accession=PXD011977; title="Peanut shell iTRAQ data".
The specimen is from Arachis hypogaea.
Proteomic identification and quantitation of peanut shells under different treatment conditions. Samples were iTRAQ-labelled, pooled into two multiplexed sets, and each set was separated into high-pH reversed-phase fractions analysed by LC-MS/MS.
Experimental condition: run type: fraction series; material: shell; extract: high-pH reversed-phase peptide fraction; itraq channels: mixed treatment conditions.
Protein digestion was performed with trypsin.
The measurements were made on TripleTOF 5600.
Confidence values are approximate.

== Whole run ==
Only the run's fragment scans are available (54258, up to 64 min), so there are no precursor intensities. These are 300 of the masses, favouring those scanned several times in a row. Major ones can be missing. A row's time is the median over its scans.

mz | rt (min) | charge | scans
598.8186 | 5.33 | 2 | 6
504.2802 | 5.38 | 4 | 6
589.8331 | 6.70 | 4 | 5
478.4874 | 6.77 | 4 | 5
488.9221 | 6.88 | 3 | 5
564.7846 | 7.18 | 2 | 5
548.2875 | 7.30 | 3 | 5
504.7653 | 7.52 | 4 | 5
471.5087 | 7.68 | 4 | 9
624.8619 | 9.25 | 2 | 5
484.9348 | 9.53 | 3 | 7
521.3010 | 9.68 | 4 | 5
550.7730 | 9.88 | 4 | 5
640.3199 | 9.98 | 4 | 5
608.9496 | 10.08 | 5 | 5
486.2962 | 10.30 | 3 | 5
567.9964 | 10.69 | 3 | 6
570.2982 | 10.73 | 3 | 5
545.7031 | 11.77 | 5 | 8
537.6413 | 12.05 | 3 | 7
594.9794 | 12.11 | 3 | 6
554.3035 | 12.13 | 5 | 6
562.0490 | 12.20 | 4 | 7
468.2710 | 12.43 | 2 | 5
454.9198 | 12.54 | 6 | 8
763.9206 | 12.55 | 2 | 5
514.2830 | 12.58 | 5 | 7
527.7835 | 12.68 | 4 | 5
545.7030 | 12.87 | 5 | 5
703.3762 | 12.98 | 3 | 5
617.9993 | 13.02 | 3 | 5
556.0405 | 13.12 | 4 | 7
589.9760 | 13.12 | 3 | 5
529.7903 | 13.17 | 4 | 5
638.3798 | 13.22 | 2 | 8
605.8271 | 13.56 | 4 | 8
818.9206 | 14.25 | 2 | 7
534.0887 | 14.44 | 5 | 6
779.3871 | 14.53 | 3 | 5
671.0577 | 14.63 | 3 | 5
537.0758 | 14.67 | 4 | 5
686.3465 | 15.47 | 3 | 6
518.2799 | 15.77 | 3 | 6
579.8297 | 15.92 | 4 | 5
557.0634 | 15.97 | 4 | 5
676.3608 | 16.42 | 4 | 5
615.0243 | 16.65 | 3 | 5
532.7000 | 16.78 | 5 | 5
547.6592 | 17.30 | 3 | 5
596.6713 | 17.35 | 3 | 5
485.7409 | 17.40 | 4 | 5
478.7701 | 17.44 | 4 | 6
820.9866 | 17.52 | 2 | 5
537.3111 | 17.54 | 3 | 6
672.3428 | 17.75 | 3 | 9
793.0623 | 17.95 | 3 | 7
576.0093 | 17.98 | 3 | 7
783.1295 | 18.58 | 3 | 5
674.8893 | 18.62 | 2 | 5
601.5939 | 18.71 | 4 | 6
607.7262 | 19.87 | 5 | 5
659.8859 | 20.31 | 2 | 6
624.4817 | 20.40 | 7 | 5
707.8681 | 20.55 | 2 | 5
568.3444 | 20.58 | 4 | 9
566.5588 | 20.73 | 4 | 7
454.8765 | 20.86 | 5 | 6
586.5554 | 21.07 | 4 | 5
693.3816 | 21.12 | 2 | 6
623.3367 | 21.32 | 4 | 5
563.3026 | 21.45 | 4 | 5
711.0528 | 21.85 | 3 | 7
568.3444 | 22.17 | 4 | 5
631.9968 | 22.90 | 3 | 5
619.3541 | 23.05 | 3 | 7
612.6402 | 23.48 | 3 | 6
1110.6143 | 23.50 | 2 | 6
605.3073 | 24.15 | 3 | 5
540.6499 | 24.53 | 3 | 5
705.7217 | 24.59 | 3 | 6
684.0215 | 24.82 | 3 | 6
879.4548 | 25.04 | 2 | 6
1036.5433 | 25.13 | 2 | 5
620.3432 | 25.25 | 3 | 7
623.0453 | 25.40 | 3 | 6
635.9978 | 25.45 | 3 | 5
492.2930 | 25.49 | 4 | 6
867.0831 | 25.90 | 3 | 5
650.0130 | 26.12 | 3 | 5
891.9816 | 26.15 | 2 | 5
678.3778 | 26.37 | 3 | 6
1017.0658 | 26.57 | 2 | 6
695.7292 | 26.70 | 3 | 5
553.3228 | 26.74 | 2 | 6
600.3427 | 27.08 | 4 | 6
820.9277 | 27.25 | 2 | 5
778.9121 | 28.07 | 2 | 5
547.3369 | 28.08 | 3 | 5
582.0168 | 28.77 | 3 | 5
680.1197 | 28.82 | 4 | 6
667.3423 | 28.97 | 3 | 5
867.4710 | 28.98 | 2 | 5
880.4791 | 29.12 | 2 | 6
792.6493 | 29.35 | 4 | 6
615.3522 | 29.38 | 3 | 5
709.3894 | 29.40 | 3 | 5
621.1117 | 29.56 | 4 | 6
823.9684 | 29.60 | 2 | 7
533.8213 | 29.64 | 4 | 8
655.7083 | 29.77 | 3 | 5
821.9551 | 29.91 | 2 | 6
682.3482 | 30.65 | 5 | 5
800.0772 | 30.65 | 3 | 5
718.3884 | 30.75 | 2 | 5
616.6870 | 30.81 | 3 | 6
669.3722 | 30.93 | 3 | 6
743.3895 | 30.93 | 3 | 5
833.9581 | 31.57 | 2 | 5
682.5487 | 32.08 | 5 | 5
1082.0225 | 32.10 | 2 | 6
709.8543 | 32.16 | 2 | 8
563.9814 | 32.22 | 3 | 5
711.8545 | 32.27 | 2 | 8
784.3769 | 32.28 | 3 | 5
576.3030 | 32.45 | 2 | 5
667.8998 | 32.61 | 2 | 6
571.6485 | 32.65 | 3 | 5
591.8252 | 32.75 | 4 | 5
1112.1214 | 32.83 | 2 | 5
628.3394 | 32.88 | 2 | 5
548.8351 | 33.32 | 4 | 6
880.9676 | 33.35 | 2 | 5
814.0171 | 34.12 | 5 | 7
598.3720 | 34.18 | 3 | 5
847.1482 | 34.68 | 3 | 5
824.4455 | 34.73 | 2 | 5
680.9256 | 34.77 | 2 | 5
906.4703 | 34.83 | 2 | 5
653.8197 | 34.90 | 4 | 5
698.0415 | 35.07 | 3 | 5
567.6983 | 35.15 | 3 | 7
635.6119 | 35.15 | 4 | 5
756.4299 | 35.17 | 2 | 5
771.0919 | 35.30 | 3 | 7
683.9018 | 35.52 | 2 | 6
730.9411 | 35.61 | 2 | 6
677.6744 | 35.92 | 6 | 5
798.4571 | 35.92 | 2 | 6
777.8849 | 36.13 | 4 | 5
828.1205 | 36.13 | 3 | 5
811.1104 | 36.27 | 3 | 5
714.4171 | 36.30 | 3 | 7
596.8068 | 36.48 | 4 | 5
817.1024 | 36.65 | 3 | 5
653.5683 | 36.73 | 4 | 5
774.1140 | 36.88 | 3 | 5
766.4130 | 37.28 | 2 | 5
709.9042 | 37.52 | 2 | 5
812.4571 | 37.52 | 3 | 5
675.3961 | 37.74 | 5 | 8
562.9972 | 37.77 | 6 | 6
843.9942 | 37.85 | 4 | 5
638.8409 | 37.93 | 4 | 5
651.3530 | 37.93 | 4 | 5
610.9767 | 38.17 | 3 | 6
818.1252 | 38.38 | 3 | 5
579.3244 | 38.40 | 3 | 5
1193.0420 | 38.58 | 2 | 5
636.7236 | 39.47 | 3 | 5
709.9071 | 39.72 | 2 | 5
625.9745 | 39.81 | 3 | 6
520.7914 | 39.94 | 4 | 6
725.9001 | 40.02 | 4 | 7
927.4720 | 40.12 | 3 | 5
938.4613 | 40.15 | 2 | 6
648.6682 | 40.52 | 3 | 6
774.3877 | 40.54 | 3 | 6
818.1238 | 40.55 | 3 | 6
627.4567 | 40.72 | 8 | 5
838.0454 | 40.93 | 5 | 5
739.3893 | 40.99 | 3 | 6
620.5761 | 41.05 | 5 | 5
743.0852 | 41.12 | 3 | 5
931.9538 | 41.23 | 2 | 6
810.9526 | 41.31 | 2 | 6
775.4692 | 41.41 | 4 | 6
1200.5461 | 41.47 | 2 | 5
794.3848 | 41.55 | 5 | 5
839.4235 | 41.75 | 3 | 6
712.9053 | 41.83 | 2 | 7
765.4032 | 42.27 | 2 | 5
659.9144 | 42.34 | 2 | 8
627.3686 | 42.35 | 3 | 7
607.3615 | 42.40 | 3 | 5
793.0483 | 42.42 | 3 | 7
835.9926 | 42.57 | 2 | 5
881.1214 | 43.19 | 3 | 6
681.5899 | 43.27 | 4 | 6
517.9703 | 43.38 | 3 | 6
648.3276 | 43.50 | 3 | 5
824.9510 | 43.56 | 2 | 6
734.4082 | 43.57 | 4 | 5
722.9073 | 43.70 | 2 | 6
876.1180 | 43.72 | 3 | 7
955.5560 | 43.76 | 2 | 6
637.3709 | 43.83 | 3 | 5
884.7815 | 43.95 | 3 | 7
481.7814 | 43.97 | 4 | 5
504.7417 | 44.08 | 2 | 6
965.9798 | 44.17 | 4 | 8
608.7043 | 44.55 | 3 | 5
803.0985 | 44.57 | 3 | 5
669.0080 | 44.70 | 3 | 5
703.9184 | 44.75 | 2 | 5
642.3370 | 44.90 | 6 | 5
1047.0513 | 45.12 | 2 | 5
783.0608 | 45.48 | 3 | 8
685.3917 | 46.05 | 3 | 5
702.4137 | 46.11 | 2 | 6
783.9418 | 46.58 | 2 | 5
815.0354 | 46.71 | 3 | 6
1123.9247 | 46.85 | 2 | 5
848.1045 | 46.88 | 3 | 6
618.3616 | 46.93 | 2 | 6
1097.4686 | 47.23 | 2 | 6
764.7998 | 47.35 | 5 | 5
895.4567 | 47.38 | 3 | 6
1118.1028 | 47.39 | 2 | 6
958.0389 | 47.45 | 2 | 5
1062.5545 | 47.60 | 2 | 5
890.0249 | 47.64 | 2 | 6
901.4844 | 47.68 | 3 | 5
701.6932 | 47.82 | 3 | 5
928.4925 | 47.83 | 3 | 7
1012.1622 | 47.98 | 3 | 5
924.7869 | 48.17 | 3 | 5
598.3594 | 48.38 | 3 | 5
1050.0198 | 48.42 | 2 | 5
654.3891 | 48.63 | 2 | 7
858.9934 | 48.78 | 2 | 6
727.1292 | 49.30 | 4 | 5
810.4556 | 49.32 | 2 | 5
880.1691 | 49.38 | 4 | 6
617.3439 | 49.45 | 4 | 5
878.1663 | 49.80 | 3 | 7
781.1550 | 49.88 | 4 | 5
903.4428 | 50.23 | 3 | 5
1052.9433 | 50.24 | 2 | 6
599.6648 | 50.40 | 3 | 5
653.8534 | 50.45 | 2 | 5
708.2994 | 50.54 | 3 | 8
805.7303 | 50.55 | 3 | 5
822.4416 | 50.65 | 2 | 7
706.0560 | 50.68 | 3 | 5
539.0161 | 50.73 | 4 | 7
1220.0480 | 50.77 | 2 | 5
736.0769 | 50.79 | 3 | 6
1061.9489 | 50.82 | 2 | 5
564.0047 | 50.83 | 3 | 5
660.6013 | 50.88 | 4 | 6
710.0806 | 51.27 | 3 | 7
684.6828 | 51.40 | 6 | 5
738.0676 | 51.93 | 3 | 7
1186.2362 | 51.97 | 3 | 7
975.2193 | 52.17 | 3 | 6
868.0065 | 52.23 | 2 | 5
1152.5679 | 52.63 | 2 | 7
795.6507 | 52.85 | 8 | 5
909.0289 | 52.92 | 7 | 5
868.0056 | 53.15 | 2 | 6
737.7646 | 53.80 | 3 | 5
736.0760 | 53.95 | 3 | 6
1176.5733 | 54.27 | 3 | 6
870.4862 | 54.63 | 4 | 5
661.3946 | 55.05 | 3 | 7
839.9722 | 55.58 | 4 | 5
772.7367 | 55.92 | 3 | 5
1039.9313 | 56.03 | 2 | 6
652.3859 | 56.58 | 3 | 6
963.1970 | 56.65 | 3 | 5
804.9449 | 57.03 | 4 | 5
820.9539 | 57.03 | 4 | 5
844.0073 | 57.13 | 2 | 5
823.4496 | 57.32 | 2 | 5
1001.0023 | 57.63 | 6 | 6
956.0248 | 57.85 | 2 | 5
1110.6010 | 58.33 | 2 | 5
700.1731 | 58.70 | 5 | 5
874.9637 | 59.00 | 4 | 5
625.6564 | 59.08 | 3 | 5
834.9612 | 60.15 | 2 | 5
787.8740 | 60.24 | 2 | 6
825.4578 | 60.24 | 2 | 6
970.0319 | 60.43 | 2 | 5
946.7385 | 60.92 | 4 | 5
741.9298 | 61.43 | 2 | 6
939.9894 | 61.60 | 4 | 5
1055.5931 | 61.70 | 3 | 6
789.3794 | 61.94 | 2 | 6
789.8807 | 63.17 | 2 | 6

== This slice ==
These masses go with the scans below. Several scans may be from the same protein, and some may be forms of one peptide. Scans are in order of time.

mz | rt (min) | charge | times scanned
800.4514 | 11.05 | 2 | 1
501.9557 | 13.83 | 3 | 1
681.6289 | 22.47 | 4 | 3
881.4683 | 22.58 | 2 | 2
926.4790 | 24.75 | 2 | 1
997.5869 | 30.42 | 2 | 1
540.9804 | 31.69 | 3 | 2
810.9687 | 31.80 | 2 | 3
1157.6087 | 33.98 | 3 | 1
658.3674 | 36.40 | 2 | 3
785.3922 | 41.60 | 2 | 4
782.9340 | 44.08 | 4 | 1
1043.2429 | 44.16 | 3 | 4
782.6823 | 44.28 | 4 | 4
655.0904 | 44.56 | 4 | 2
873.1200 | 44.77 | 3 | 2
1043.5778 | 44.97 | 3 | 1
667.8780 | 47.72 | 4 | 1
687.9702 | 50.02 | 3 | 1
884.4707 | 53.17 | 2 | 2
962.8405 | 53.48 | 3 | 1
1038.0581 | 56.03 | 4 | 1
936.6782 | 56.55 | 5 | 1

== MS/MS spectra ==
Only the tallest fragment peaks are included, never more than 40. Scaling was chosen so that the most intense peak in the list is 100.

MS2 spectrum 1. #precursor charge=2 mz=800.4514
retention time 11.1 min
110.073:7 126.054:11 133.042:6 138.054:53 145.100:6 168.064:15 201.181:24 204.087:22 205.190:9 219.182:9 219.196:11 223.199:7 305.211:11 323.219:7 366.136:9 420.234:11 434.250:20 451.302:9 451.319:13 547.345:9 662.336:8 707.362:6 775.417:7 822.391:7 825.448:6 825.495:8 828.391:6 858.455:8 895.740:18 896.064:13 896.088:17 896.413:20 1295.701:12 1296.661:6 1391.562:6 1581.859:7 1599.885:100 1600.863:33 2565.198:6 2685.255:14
Annotation: y1 +K(+304.21) = 451.319, b1 +(+304.21)-D = 420.234, b3 +NQ = 662.336, b4 +L = 775.417, b5-H2O = 858.455, prec = 1599.885, imm C(cam) = 133.042, intact tag = 305.211
Possible peptides: {"(+304.21)-DNQLTC(+57.02)IK(+304.21)": "highly likely"}

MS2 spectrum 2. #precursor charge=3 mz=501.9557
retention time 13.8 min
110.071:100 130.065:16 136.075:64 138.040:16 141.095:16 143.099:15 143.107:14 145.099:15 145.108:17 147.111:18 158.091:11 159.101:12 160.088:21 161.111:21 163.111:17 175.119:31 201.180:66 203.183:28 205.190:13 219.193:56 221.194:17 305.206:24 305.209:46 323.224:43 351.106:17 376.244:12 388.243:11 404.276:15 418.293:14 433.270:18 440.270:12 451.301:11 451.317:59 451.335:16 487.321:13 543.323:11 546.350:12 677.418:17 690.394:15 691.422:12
Annotation: y1 +R = 175.119, y6 = 690.394, b1 +(+304.21)-V = 404.276, b4 +TTA = 677.418, b8++ = 543.323, y1-NH3 = 158.091, b2-H2O = 487.321, imm H = 110.071
Possible peptides: {"(+304.21)-VTTAHSLAIMR": "almost certain"}

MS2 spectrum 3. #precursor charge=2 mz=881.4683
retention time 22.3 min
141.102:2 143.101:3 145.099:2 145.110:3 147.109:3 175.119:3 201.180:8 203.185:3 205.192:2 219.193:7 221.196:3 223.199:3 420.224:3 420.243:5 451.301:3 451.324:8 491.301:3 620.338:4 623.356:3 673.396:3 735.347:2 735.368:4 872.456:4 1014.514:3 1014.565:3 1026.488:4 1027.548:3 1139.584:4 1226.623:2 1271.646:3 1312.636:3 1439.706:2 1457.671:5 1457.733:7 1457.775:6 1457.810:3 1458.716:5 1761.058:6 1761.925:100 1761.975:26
Annotation: y1 +K(+304.21) = 451.324, y3 +GD = 623.356, y8 = 1271.646, b1 +(+304.21)-W = 491.301, b2 +E = 620.338, b3 +D = 735.368, b5 +YQ = 1026.488, b6 +L = 1139.584, prec-H2O++ = 872.456
Possible peptides: {"(+304.21)-WEDYQLGDK(+304.21)": "highly likely"}

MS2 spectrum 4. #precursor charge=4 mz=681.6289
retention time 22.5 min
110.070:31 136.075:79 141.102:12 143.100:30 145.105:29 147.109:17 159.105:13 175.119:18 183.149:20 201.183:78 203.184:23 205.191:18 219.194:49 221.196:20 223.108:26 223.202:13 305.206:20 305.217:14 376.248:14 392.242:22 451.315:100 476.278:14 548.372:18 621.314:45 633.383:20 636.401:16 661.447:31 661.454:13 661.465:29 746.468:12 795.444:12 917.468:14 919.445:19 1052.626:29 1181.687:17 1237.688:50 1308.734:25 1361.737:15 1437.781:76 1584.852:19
Annotation: y1 +K(+304.21) = 451.315, y3 +PI = 661.454, b4 = 1052.626, b6 +QG = 1237.688, b7 +A = 1308.734, b8 +E = 1437.781, b9 +F = 1584.852, imm Y = 136.075
Possible peptides: {"(+304.21)-K(+304.21)AEDQGAEFISYDPIK(+304.21)": "highly likely"}

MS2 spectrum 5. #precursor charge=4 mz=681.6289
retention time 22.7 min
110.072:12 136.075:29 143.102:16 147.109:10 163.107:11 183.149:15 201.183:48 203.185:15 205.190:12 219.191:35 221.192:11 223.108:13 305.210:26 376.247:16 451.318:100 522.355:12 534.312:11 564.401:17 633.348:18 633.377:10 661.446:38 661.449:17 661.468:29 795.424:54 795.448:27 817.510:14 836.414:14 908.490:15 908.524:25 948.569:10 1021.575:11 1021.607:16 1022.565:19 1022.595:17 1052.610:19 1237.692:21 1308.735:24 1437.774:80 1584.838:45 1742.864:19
Same precursor as scan 4 and at about the same time. The peaks in common include scan 4's b4, b6, b7, b8, b9, y1 and y3.
Annotation: y1 +K(+304.21) = 451.318, y2 +I = 564.401, y3 +P = 661.449, b4 = 1052.610, b6 +QG = 1237.692, b7 +A = 1308.735, b8 +E = 1437.774, b9 +F = 1584.838, imm Y = 136.075, intact tag = 305.210
Possible peptides: {"(+304.21)-K(+304.21)AEDQGAEFISYDPIK(+304.21)": "highly likely", "(+304.21)-AK(+304.21)EDQGAEFISYDPIK(+304.21)": "less likely"}

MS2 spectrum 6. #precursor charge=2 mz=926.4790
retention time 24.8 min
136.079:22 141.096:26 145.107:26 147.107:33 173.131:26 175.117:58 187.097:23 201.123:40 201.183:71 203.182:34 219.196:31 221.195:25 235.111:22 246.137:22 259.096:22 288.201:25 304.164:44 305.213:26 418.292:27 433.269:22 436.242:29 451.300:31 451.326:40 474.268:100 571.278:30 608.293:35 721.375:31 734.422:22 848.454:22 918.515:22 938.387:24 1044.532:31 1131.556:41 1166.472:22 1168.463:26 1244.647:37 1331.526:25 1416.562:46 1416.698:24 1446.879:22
Annotation: y1 +R = 175.117, y2 +I = 288.201, y4 +GE = 474.268, y10 = 1044.532, y11 +S = 1131.556, y12 +I = 1244.647, y14 +GD = 1416.698, b1 +(+304.21)-M = 436.242, b3 +GD = 608.293, b4 +I = 721.375, y5-H2O = 571.278, intact tag = 305.213
Possible peptides: {"(+304.21)-MGDISPLTGSN(+0.98)GEIR": "highly likely"}

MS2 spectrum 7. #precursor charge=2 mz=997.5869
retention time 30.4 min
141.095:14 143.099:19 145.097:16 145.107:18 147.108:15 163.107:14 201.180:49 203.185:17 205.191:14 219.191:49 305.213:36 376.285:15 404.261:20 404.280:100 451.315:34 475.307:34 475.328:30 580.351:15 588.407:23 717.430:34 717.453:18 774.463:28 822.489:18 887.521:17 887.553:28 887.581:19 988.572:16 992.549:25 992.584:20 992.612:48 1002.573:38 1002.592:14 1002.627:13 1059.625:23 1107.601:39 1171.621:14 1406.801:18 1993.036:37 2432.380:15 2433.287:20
Annotation: y1 +K(+304.21) = 451.315, y2 +E = 580.351, y4 +LE = 822.489, y6 +GI = 992.584, y7 +N(+0.98) = 1107.601, b1 +(+304.21)-V = 404.280, b2 +A = 475.328, b3 +L = 588.407, b4 +E = 717.453, b5 +G = 774.463, b6 +I = 887.553, b7 +N(+0.98) = 1002.573, a1 = 376.285, prec-H2O++ = 988.572, intact tag = 305.213
Possible peptides: {"(+304.21)-VALEGIN(+0.98)GILEEK(+304.21)": "almost certain"}

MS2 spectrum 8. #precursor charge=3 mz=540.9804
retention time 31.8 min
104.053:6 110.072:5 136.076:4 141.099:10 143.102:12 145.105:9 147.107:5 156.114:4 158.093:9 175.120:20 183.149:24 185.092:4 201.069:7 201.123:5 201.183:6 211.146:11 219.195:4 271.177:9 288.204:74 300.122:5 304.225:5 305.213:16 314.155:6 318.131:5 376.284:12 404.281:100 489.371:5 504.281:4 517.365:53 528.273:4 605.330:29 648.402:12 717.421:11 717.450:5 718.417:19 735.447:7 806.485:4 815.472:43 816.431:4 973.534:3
Annotation: y1 +R = 175.120, y2 +L = 288.204, y4 +TD = 504.281, y5 +T = 605.330, y6 +L = 718.417, y7 +P = 815.472, y9 +SA = 973.534, b1 +(+304.21)-V = 404.281, b2 +L = 517.365, b3 +M = 648.402, b4 +S = 735.447, b5 +A = 806.485, y1-NH3 = 158.093, y2-NH3 = 271.177, b4-H2O = 717.421, a1 = 376.284, a2 = 489.371, int PL-CO = 183.149, int PL = 211.146, int TTD-H2O = 300.122, int TTD = 318.131, int PLTTD = 528.273, imm M = 104.053, intact tag = 305.213
Possible peptides: {"(+304.21)-VLMSAPLTTDLR": "almost certain"}

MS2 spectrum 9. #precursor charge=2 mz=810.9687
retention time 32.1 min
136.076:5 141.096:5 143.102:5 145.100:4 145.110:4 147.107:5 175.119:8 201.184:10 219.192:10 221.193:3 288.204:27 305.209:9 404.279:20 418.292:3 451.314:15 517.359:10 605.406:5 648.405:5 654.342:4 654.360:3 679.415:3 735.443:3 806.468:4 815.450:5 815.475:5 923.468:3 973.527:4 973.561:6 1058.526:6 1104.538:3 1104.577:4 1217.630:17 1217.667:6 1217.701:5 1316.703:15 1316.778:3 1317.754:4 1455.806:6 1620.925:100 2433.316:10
Same neutral mass as scan 8, in a different charge state and at about the same time. Recurring here: that scan's b1, b2, b3, b4, b5, y1, y2 and y9.
Annotation: y1 +R = 175.119, y2 +L = 288.204, y7 = 815.450, y9 +SA = 973.527, y10 +M = 1104.577, y11 +L = 1217.667, b1 +(+304.21)-V = 404.279, b2 +L = 517.359, b3 +M = 648.405, b4 +S = 735.443, b5 +A = 806.468, prec = 1620.925
Possible peptides: {"(+304.21)-VLMSAPLTTDLR": "almost certain"}

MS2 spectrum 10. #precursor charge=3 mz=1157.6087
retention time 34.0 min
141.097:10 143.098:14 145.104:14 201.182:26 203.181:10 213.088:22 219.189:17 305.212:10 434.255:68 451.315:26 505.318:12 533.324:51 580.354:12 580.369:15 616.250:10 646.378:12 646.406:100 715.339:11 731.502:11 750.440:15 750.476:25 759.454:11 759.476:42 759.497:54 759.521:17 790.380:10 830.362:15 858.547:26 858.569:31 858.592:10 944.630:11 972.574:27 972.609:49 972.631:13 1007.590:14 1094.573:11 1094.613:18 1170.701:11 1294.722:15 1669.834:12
Annotation: y1 +K(+304.21) = 451.315, y2 +E = 580.354, y4 +GL = 750.476, y7 +SQE = 1094.613, y9 +SL = 1294.722, y12 +PDY = 1669.834, b1 +(+304.21)-E = 434.255, b2 +V = 533.324, b3 +L = 646.406, b4 +I = 759.497, b5 +V = 858.569, b6 +N = 972.609, b8 +PT = 1170.701, a4 = 731.502, int DP = 213.088, intact tag = 305.212
Possible peptides: {"(+304.21)-EVLIVNPTSSNQVDPDYSLSQEGLEK(+304.21) via the M+1 peak": "more likely than not", "(+304.21)-EVLIVNPTSSN(+0.98)QVDPDYSLSQEGLEK(+304.21)": "less likely"}

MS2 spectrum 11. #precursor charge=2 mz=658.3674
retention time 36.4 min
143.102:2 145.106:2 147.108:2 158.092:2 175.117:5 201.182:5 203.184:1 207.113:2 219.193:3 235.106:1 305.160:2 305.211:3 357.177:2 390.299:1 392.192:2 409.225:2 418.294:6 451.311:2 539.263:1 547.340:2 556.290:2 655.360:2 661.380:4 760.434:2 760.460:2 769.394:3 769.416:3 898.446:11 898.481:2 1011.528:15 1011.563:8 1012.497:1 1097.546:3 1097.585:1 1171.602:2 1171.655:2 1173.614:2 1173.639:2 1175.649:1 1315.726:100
Annotation: y1 +R = 175.117, y3 +SF = 409.225, y4 +F = 556.290, y5 +V = 655.360, y6 +N = 769.394, y7 +E = 898.446, b1 +(+304.21)-I = 418.294, b2 +E = 547.340, b3 +N = 661.380, b4 +V = 760.460, y1-NH3 = 158.092, y2-NH3 = 305.160, y3-NH3 = 392.192, y4-NH3 = 539.263, a1 = 390.299, prec = 1315.726, intact tag = 305.211
Possible peptides: {"(+304.21)-IENVFSFR": "almost certain"}

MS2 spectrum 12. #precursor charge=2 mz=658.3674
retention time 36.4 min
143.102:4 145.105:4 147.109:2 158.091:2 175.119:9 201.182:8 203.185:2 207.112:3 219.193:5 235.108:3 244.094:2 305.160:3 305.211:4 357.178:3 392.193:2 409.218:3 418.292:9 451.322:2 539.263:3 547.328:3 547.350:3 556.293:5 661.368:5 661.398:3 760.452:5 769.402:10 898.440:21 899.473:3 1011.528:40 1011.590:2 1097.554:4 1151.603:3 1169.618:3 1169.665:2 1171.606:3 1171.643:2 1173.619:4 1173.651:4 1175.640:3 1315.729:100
The same precursor as scan 11 and at about the same time. Shared peaks include scan 11's b1, b2, b4, y1, y3, y4, y6 and y7.
Annotation: y1 +R = 175.119, y3 +SF = 409.218, y4 +F = 556.293, y6 +NV = 769.402, y7 +E = 898.440, b1 +(+304.21)-I = 418.292, b2 +E = 547.350, b4 +NV = 760.452, y1-NH3 = 158.091, y2-NH3 = 305.160, y3-NH3 = 392.193, y4-NH3 = 539.263, prec = 1315.729, intact tag = 305.211
Possible peptides: {"(+304.21)-IENVFSFR": "almost certain"}

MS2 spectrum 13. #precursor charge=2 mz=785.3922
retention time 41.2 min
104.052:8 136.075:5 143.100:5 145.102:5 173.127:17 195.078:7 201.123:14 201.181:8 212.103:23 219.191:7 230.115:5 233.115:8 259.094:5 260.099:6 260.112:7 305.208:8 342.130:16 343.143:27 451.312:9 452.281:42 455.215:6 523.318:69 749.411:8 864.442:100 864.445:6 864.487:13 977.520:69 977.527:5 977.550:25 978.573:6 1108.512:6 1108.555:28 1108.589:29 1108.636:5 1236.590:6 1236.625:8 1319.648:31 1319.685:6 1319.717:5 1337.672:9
Annotation: y2 +VD = 233.115, b1 +(+304.21)-F = 452.281, b2 +A = 523.318, b4 +PE = 749.411, b5 +D = 864.442, b6 +I = 977.527, b7 +M = 1108.555, b8 +Q = 1236.625, b9 +T = 1337.672, int TV-CO = 173.127, int TV = 201.123, int QT-H2O = 212.103, int QT = 230.115, int PED = 342.130, int PEDI = 455.215, imm M = 104.052
Possible peptides: {"(+304.21)-FAPEDIMQTVD": "almost certain"}

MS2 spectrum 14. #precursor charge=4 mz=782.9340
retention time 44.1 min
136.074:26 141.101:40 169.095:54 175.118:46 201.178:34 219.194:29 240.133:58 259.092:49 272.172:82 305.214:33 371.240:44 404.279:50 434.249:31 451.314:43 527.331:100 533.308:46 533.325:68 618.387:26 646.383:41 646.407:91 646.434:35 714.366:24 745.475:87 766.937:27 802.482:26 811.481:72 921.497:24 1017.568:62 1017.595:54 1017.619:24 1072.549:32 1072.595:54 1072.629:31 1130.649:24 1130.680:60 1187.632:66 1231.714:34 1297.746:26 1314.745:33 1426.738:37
Annotation: y1 +R = 175.118, y2 +P = 272.172, y3 +V = 371.240, y5 +GV = 527.331, y8 +GNL = 811.481, y11 +GGF = 1072.595, y12 +N(+0.98) = 1187.632, y15 +PAA = 1426.738, b1 +(+304.21)-V = 404.279, b2 +E = 533.325, b3 +I = 646.407, b4 +V = 745.475, b5 +G = 802.482, b7 +TN = 1017.595, b8 +I = 1130.680, b9 +T = 1231.714, b10-H2O = 1314.745, int APA = 240.133, intact tag = 305.214
Possible peptides: {"(+304.21)-VEIVGTNITTQAVAPAAN(+0.98)GGFGNLGVVPR via the M+1 peak": "highly likely"}

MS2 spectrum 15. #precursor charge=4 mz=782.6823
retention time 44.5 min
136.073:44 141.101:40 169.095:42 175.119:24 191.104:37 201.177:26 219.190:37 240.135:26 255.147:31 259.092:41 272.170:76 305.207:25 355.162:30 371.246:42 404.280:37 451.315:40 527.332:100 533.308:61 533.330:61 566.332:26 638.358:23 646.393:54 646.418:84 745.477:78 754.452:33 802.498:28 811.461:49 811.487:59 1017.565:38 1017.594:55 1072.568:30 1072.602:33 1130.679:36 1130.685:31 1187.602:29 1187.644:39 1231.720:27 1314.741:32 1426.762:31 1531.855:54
Annotation: y1 +R = 175.119, y2 +P = 272.170, y3 +V = 371.246, y5 +GV = 527.332, y7 +NL = 754.452, y8 +G = 811.487, y11 +GGF = 1072.602, y12 +N(+0.98) = 1187.602, y15 +PAA = 1426.762, b1 +(+304.21)-V = 404.280, b2 +E = 533.330, b3 +I = 646.418, b4 +V = 745.477, b5 +G = 802.498, b7 +TN = 1017.594, b8 +I = 1130.679, b9 +T = 1231.720, b12 +TQA = 1531.855, y2-NH3 = 255.147, b10-H2O = 1314.741, int APA = 240.135, int PAAN(+0.98) = 355.162
Possible peptides: {"(+304.21)-VEIVGTNITTQAVAPAAN(+0.98)GGFGNLGVVPR": "highly likely"}

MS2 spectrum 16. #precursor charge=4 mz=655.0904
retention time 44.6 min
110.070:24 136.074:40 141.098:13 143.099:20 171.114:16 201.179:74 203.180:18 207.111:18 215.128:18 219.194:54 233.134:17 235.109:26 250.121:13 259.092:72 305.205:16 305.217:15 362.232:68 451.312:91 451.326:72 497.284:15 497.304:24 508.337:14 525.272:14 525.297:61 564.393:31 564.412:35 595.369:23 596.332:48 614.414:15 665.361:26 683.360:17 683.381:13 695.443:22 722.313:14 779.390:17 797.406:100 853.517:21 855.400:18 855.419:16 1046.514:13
Annotation: y1 +K(+304.21) = 451.312, y2 +I = 564.393, y3 +M = 695.443, y5 +SA = 853.517, b1 +(+304.21)-G = 362.232, b2 +Y = 525.297, b3 +A = 596.332, b4 +S = 683.360, b5 +N = 797.406, b4-H2O = 665.361, b5-H2O = 779.390, a2 = 497.304, imm Y = 136.074
Possible peptides: {"(+304.21)-GYASNPTSFSSDFVSAMIK(+304.21)": "almost certain"}

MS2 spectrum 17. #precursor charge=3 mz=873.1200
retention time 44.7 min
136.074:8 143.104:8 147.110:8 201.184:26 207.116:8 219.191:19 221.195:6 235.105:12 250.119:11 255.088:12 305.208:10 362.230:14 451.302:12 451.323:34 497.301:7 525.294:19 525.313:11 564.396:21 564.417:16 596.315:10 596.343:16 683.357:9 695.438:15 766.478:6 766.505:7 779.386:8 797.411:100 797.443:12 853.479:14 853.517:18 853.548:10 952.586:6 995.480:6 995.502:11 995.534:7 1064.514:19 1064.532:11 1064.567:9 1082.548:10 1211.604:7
Same neutral mass as scan 16, in a different charge state and at about the same time. The peaks in common include scan 16's b2, b3, b4, b5, y1, y2, y3 and y5.
Annotation: y1 +K(+304.21) = 451.323, y2 +I = 564.396, y3 +M = 695.438, y4 +A = 766.478, y5 +S = 853.517, y6 +V = 952.586, b1 +(+304.21)-G = 362.230, b2 +Y = 525.294, b3 +A = 596.343, b4 +S = 683.357, b5 +N = 797.411, b7 +PT = 995.502, b8 +S = 1082.548, b5-H2O = 779.386, b8-H2O = 1064.532, b9-H2O = 1211.604, a2 = 497.301, int YA = 235.105, imm Y = 136.074
Possible peptides: {"(+304.21)-GYASNPTSFSSDFVSAMIK(+304.21)": "almost certain"}

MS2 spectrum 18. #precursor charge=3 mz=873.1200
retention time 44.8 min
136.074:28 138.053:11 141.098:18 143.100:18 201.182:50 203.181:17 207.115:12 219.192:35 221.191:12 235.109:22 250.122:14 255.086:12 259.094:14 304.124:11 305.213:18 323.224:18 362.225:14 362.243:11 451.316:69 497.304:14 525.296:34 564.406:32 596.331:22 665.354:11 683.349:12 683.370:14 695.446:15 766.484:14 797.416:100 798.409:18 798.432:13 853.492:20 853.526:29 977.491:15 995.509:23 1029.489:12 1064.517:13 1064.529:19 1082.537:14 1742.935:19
Same precursor as scan 17 and at about the same time. Recurring here: scan 17's b5, b7, b8, y1, y2, y3, y4 and y5.
Annotation: y1 +K(+304.21) = 451.316, y2 +I = 564.406, y3 +M = 695.446, y4 +A = 766.484, y5 +S = 853.526, b1 +(+304.21)-G = 362.243, b2 +Y = 525.296, b3 +A = 596.331, b4 +S = 683.370, b5 +N = 797.416, b7 +PT = 995.509, b8 +S = 1082.537, b4-H2O = 665.354, b7-H2O = 977.491, b8-H2O = 1064.529, a2 = 497.304, int YA-CO = 207.115, int YA = 235.109, imm Y = 136.074, intact tag = 305.213
Possible peptides: {"(+304.21)-GYASNPTSFSSDFVSAMIK(+304.21)": "almost certain"}

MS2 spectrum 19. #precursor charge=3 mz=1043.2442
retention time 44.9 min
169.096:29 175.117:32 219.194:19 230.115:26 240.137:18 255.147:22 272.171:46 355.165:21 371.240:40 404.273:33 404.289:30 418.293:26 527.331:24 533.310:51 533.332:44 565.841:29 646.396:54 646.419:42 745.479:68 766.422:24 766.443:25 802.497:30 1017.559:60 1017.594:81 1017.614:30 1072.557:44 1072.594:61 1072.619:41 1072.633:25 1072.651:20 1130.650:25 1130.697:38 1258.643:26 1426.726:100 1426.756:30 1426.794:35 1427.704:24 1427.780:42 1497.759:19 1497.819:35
Same neutral mass as scan 15, at another charge and at about the same time. The peaks in common include scan 15's b5, b7, y1, y2, y3, y5, y11 and y15.
Annotation: y1 +R = 175.117, y2 +P = 272.171, y3 +V = 371.240, y5 +GV = 527.331, y11 = 1072.594, y13 +AN(+0.98) = 1258.643, y15 +PA = 1426.756, y16 +A = 1497.759, b1 +(+304.21)-V = 404.273, b2 +E = 533.332, b3 +I = 646.419, b4 +V = 745.479, b5 +G = 802.497, b7 +TN = 1017.594, b8 +I = 1130.650, y2-NH3 = 255.147, int AP = 169.096, int TQ = 230.115, int APA = 240.137
Possible peptides: {"(+304.21)-VEIVGTNITTQAVAPAAN(+0.98)GGFGNLGVVPR": "highly likely"}

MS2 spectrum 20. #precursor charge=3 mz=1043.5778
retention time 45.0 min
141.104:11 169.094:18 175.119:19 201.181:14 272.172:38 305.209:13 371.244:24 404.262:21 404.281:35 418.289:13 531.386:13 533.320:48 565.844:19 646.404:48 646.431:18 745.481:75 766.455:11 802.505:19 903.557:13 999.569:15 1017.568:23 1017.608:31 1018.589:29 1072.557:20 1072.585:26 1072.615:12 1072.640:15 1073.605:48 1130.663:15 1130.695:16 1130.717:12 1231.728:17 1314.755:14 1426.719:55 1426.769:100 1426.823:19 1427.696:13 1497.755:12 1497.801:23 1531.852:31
Annotation: y1 +R = 175.119, y2 +P = 272.172, y3 +V = 371.244, y11 = 1072.585, y15 = 1426.719, y16 +A = 1497.801, b1 +(+304.21)-V = 404.281, b2 +E = 533.320, b3 +I = 646.404, b4 +V = 745.481, b5 +G = 802.505, b6 +T = 903.557, b7 +N = 1017.608, b8 +I = 1130.663, b9 +T = 1231.728, b12 +TQA = 1531.852, b7-H2O = 999.569, b10-H2O = 1314.755
Possible peptides: {"(+304.21)-VEIVGTNITTQAVAPAAN(+0.98)GGFGNLGVVPR via the M+1 peak": "highly likely"}

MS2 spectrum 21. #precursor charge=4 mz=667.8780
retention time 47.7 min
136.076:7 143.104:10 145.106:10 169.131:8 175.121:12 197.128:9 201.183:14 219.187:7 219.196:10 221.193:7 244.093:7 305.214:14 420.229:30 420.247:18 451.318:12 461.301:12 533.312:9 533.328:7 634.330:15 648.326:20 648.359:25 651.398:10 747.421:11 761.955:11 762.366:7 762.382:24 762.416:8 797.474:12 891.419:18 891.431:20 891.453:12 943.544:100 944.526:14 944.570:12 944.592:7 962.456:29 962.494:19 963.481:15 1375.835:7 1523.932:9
Annotation: y1 +R = 175.121, y6 = 634.330, y7 +L = 747.421, y9 +PV = 943.544, y10 +K(+304.21) = 1375.835, y11++ +F = 761.955, y12++ +A = 797.474, b1 +(+304.21)-D = 420.247, b2 +L = 533.328, b3 +D = 648.359, b4 +N = 762.382, b5 +E = 891.431, b6 +A = 962.456, int PV = 197.128, int NE = 244.093, intact tag = 305.214
Possible peptides: {"(+304.21)-DLDNEALAFK(+304.21)PVLGSMLAR": "almost certain"}

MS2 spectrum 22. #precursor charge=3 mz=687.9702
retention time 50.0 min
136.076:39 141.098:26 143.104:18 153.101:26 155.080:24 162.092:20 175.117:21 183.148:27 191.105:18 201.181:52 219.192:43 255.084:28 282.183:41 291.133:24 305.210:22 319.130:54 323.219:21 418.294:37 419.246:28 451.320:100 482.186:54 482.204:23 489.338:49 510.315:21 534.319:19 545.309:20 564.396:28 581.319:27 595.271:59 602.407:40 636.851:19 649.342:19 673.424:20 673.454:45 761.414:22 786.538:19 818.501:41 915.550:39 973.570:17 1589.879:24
Annotation: no ion series assigned
Possible peptides: unidentified

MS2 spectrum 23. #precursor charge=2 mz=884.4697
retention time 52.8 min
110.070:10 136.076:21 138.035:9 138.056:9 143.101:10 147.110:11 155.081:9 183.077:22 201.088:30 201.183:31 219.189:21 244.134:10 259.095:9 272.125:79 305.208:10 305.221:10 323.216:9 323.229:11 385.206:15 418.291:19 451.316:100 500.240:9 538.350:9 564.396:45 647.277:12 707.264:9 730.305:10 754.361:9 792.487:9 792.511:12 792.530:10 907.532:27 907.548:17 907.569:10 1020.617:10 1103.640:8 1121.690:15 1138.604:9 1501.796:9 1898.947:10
Annotation: y1 +K(+304.21) = 451.316, y2 +I = 564.396, y4 +DI = 792.511, y5 +D = 907.548, y6 +L = 1020.617, y7 +T = 1121.690, b2 +(+42.01)-SA = 201.088, b3 +A = 272.125, b4 +L = 385.206, b5 +D = 500.240, b6 +M(+15.99) = 647.277, y7-H2O = 1103.640, b2-H2O = 183.077, b7-H2O = 730.305, a3 = 244.134
Possible peptides: {"(+42.01)-SAALDM(+15.99)TLDDIIK(+304.21)": "almost certain"}

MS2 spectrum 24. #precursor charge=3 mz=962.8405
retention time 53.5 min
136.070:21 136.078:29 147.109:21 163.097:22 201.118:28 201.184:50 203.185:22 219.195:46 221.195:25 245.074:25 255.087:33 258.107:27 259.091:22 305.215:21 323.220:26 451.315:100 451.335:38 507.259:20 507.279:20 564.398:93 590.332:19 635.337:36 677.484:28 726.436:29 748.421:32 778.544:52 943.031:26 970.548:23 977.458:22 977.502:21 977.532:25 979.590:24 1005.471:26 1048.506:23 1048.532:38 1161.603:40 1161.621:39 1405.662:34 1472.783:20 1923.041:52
Annotation: y1 +K(+304.21) = 451.315, y2 +L = 564.398, y3 +I = 677.484, y4 +T = 778.544, b2 +(+304.21)-SD = 507.279, b3 +Q = 635.337, b4 +L = 748.421, b6 +ND = 977.502, b7 +A = 1048.532, b8 +L = 1161.603, b10 +ED = 1405.662, intact tag = 305.215
Possible peptides: {"(+304.21)-SDQLNDALEDEFAQEVTILK(+304.21)": "almost certain"}

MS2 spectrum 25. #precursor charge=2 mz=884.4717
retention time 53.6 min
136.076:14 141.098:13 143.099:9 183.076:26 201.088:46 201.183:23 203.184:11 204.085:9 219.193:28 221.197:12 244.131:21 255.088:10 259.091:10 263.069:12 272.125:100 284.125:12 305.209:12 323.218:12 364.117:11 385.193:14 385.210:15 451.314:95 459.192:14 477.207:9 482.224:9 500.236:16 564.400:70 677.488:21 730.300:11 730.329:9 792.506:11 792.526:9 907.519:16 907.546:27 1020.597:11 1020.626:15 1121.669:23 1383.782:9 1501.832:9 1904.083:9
The same precursor as scan 23. Recurring here: scan 23's b4, b5, y1, y2, y4, y5, y6 and y7.
Annotation: y1 +K(+304.21) = 451.314, y2 +I = 564.400, y3 +I = 677.488, y4 +D = 792.506, y5 +D = 907.546, y6 +L = 1020.626, y7 +T = 1121.669, b2 +(+42.01)-SA = 201.088, b3 +A = 272.125, b4 +L = 385.210, b5 +D = 500.236, b2-H2O = 183.076, b5-H2O = 482.224, b7-H2O = 730.300, a3 = 244.131, int DM(+15.99) = 263.069, int DM(+15.99)T = 364.117
Possible peptides: {"(+42.01)-SAALDM(+15.99)TLDDIIK(+304.21)": "almost certain"}

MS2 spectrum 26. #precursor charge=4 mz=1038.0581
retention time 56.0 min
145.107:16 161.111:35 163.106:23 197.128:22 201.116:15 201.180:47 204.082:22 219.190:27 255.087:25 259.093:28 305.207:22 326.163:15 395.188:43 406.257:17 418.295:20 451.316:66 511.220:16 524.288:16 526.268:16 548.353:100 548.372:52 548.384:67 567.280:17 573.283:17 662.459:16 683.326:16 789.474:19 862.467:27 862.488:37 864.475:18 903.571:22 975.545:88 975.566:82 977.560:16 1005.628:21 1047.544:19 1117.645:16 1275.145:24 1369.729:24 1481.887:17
Annotation: y1 +K(+304.21) = 451.316, y2 +P = 548.372, y19++ = 1275.145, b1 +(+304.21)-L = 418.295, b5 = 862.488, b6 +I = 975.566, b10-H2O = 1369.729
Possible peptides: {"(+304.21)-LELSDIPVESLVPEPLRDC(+57.02)ASAQEFMQQLPK(+304.21) via the M+1 peak": "about even"}

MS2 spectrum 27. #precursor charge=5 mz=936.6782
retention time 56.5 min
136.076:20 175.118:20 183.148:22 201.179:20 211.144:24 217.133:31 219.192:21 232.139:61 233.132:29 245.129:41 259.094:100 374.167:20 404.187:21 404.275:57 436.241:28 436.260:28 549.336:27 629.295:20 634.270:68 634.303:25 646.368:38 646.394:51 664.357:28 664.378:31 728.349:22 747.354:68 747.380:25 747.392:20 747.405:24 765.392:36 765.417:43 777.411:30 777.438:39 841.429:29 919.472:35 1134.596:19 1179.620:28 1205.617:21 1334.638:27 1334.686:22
Annotation: y1 +R = 175.118, y2 +G = 232.139, y4 +GD = 404.187, y6 +TE = 634.270, y7 +I = 747.354, b1 +(+304.21)-M = 436.260, b2 +L = 549.336, b3 +D = 664.357, b4 +T = 765.417, b6 +PG = 919.472, b8 +PY = 1179.620, b4-H2O = 747.405, imm Y = 136.076
Possible peptides: {"(+304.21)-MLDTPGPYLLDVIVPHQEHVLPMIPSNGSFNDVITEGDGR via the M+2 peak": "about even", "(+304.21)-MLDTPGPYLLDVIVPHQEHVLPMIPSN(+0.98)GSFNDVITEGDGR via the M+1 peak": "less likely", "(+304.21)-MLDTPGPYLLDVIVPHQEHVLPMIPSNGSFN(+0.98)DVITEGDGR via the M+1 peak": "less likely"}

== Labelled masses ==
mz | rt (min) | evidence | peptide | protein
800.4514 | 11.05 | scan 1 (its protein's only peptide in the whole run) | (+304.21)-DNQLTC(+57.02)IK(+304.21) | MD-2-related lipid-recognition domain-containing protein (A0A445C4M4) (rests on one peptide)
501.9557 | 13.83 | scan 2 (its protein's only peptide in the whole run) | (+304.21)-VTTAHSLAIMR | glucan endo-1,3-beta-D-glucosidase (A0A445DA68) (rests on one peptide)
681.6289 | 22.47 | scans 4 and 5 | (+304.21)-K(+304.21)AEDQGAEFISYDPIK(+304.21) | Nucleoporin autopeptidase (A0A6B9V803)
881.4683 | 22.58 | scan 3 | (+304.21)-WEDYQLGDK(+304.21) | Nucleoporin autopeptidase (A0A6B9V803)
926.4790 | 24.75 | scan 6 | (+304.21)-MGDISPLTGSN(+0.98)GEIR | Peroxidase (A0A444X4X2)
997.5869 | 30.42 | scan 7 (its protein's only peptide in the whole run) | (+304.21)-VALEGIN(+0.98)GILEEK(+304.21) | Acetolactate synthase (A0A445C208) (rests on one peptide)
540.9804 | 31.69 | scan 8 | (+304.21)-VLMSAPLTTDLR | Putative L24 ribosomal protein (B4UWB3)
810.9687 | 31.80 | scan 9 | (+304.21)-VLMSAPLTTDLR | Putative L24 ribosomal protein (B4UWB3)
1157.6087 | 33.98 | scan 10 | (+304.21)-EVLIVNPTSSNQVDPDYSLSQEGLEK(+304.21) via the M+1 peak (uncertain) | ACT domain-containing protein (A0A444ZS01)
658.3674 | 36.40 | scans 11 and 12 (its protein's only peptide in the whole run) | (+304.21)-IENVFSFR | Insulin-degrading enzyme-like 1, peroxisomal (A0A445CLI7) (rests on one peptide)
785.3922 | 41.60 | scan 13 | (+304.21)-FAPEDIMQTVD | Putative L24 ribosomal protein (B4UWB3)
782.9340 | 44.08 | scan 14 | (+304.21)-VEIVGTNITTQAVAPAAN(+0.98)GGFGNLGVVPR via the M+1 peak | RRM domain-containing protein (A0A444Y816)
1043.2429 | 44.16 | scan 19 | (+304.21)-VEIVGTNITTQAVAPAAN(+0.98)GGFGNLGVVPR | RRM domain-containing protein (A0A444Y816)
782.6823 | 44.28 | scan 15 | (+304.21)-VEIVGTNITTQAVAPAAN(+0.98)GGFGNLGVVPR | RRM domain-containing protein (A0A444Y816)
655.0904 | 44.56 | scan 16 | (+304.21)-GYASNPTSFSSDFVSAMIK(+304.21) | Peroxidase (A0A444X4X2)
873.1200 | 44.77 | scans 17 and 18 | (+304.21)-GYASNPTSFSSDFVSAMIK(+304.21) | Peroxidase (A0A444X4X2)
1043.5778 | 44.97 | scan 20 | (+304.21)-VEIVGTNITTQAVAPAAN(+0.98)GGFGNLGVVPR via the M+1 peak | RRM domain-containing protein (A0A444Y816)
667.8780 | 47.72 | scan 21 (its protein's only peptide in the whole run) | (+304.21)-DLDNEALAFK(+304.21)PVLGSMLAR | Calcium homeostasis endoplasmic reticulum protein (A0A444XY72) (rests on one peptide)
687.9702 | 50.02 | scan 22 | no label | -
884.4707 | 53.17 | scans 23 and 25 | (+42.01)-SAALDM(+15.99)TLDDIIK(+304.21) | RRM domain-containing protein (A0A444Y816)
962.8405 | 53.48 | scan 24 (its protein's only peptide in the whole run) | (+304.21)-SDQLNDALEDEFAQEVTILK(+304.21) | non-specific serine/threonine protein kinase (A0A444YXI5) (rests on one peptide)
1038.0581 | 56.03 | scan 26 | (+304.21)-LELSDIPVESLVPEPLRDC(+57.02)ASAQEFMQQLPK(+304.21) via the M+1 peak (uncertain) | ACT domain-containing protein (A0A444ZS01), if the peptide is right
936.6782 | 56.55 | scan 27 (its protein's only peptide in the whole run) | (+304.21)-MLDTPGPYLLDVIVPHQEHVLPMIPSNGSFNDVITEGDGR via the M+2 peak (uncertain) | Acetolactate synthase (A0A445C208) (rests on one peptide)

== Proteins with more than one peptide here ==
- Scans 3, 4 and 5: 2 peptides of Nucleoporin autopeptidase (DS421_19g656710, A0A6B9V803). These scans cover residues 386-394 and 984-999 of its 1024 residues.
- Scans 6, 16, 17 and 18: 2 peptides of Peroxidase (Ahy_B10g104195, A0A444X4X2). These scans cover residues 277-310 of its 317 residues.
- Scans 7 and 27: 2 peptides of Acetolactate synthase (Ahy_A08g041222, A0A445C208). These scans cover residues 412-424 and 624-663 of its 666 residues.
- Scans 8, 9 and 13: 2 peptides of Putative L24 ribosomal protein (Ahy_Scaffold1g107000, B4UWB3). These scans cover residues 28-39 and 136-146 of its 146 residues.
- Scans 14, 15, 19, 20, 23 and 25: 2 peptides of RRM domain-containing protein (Ahy_B08g094174, A0A444Y816). These scans cover residues 2-14 and 161-189 of its 248 residues.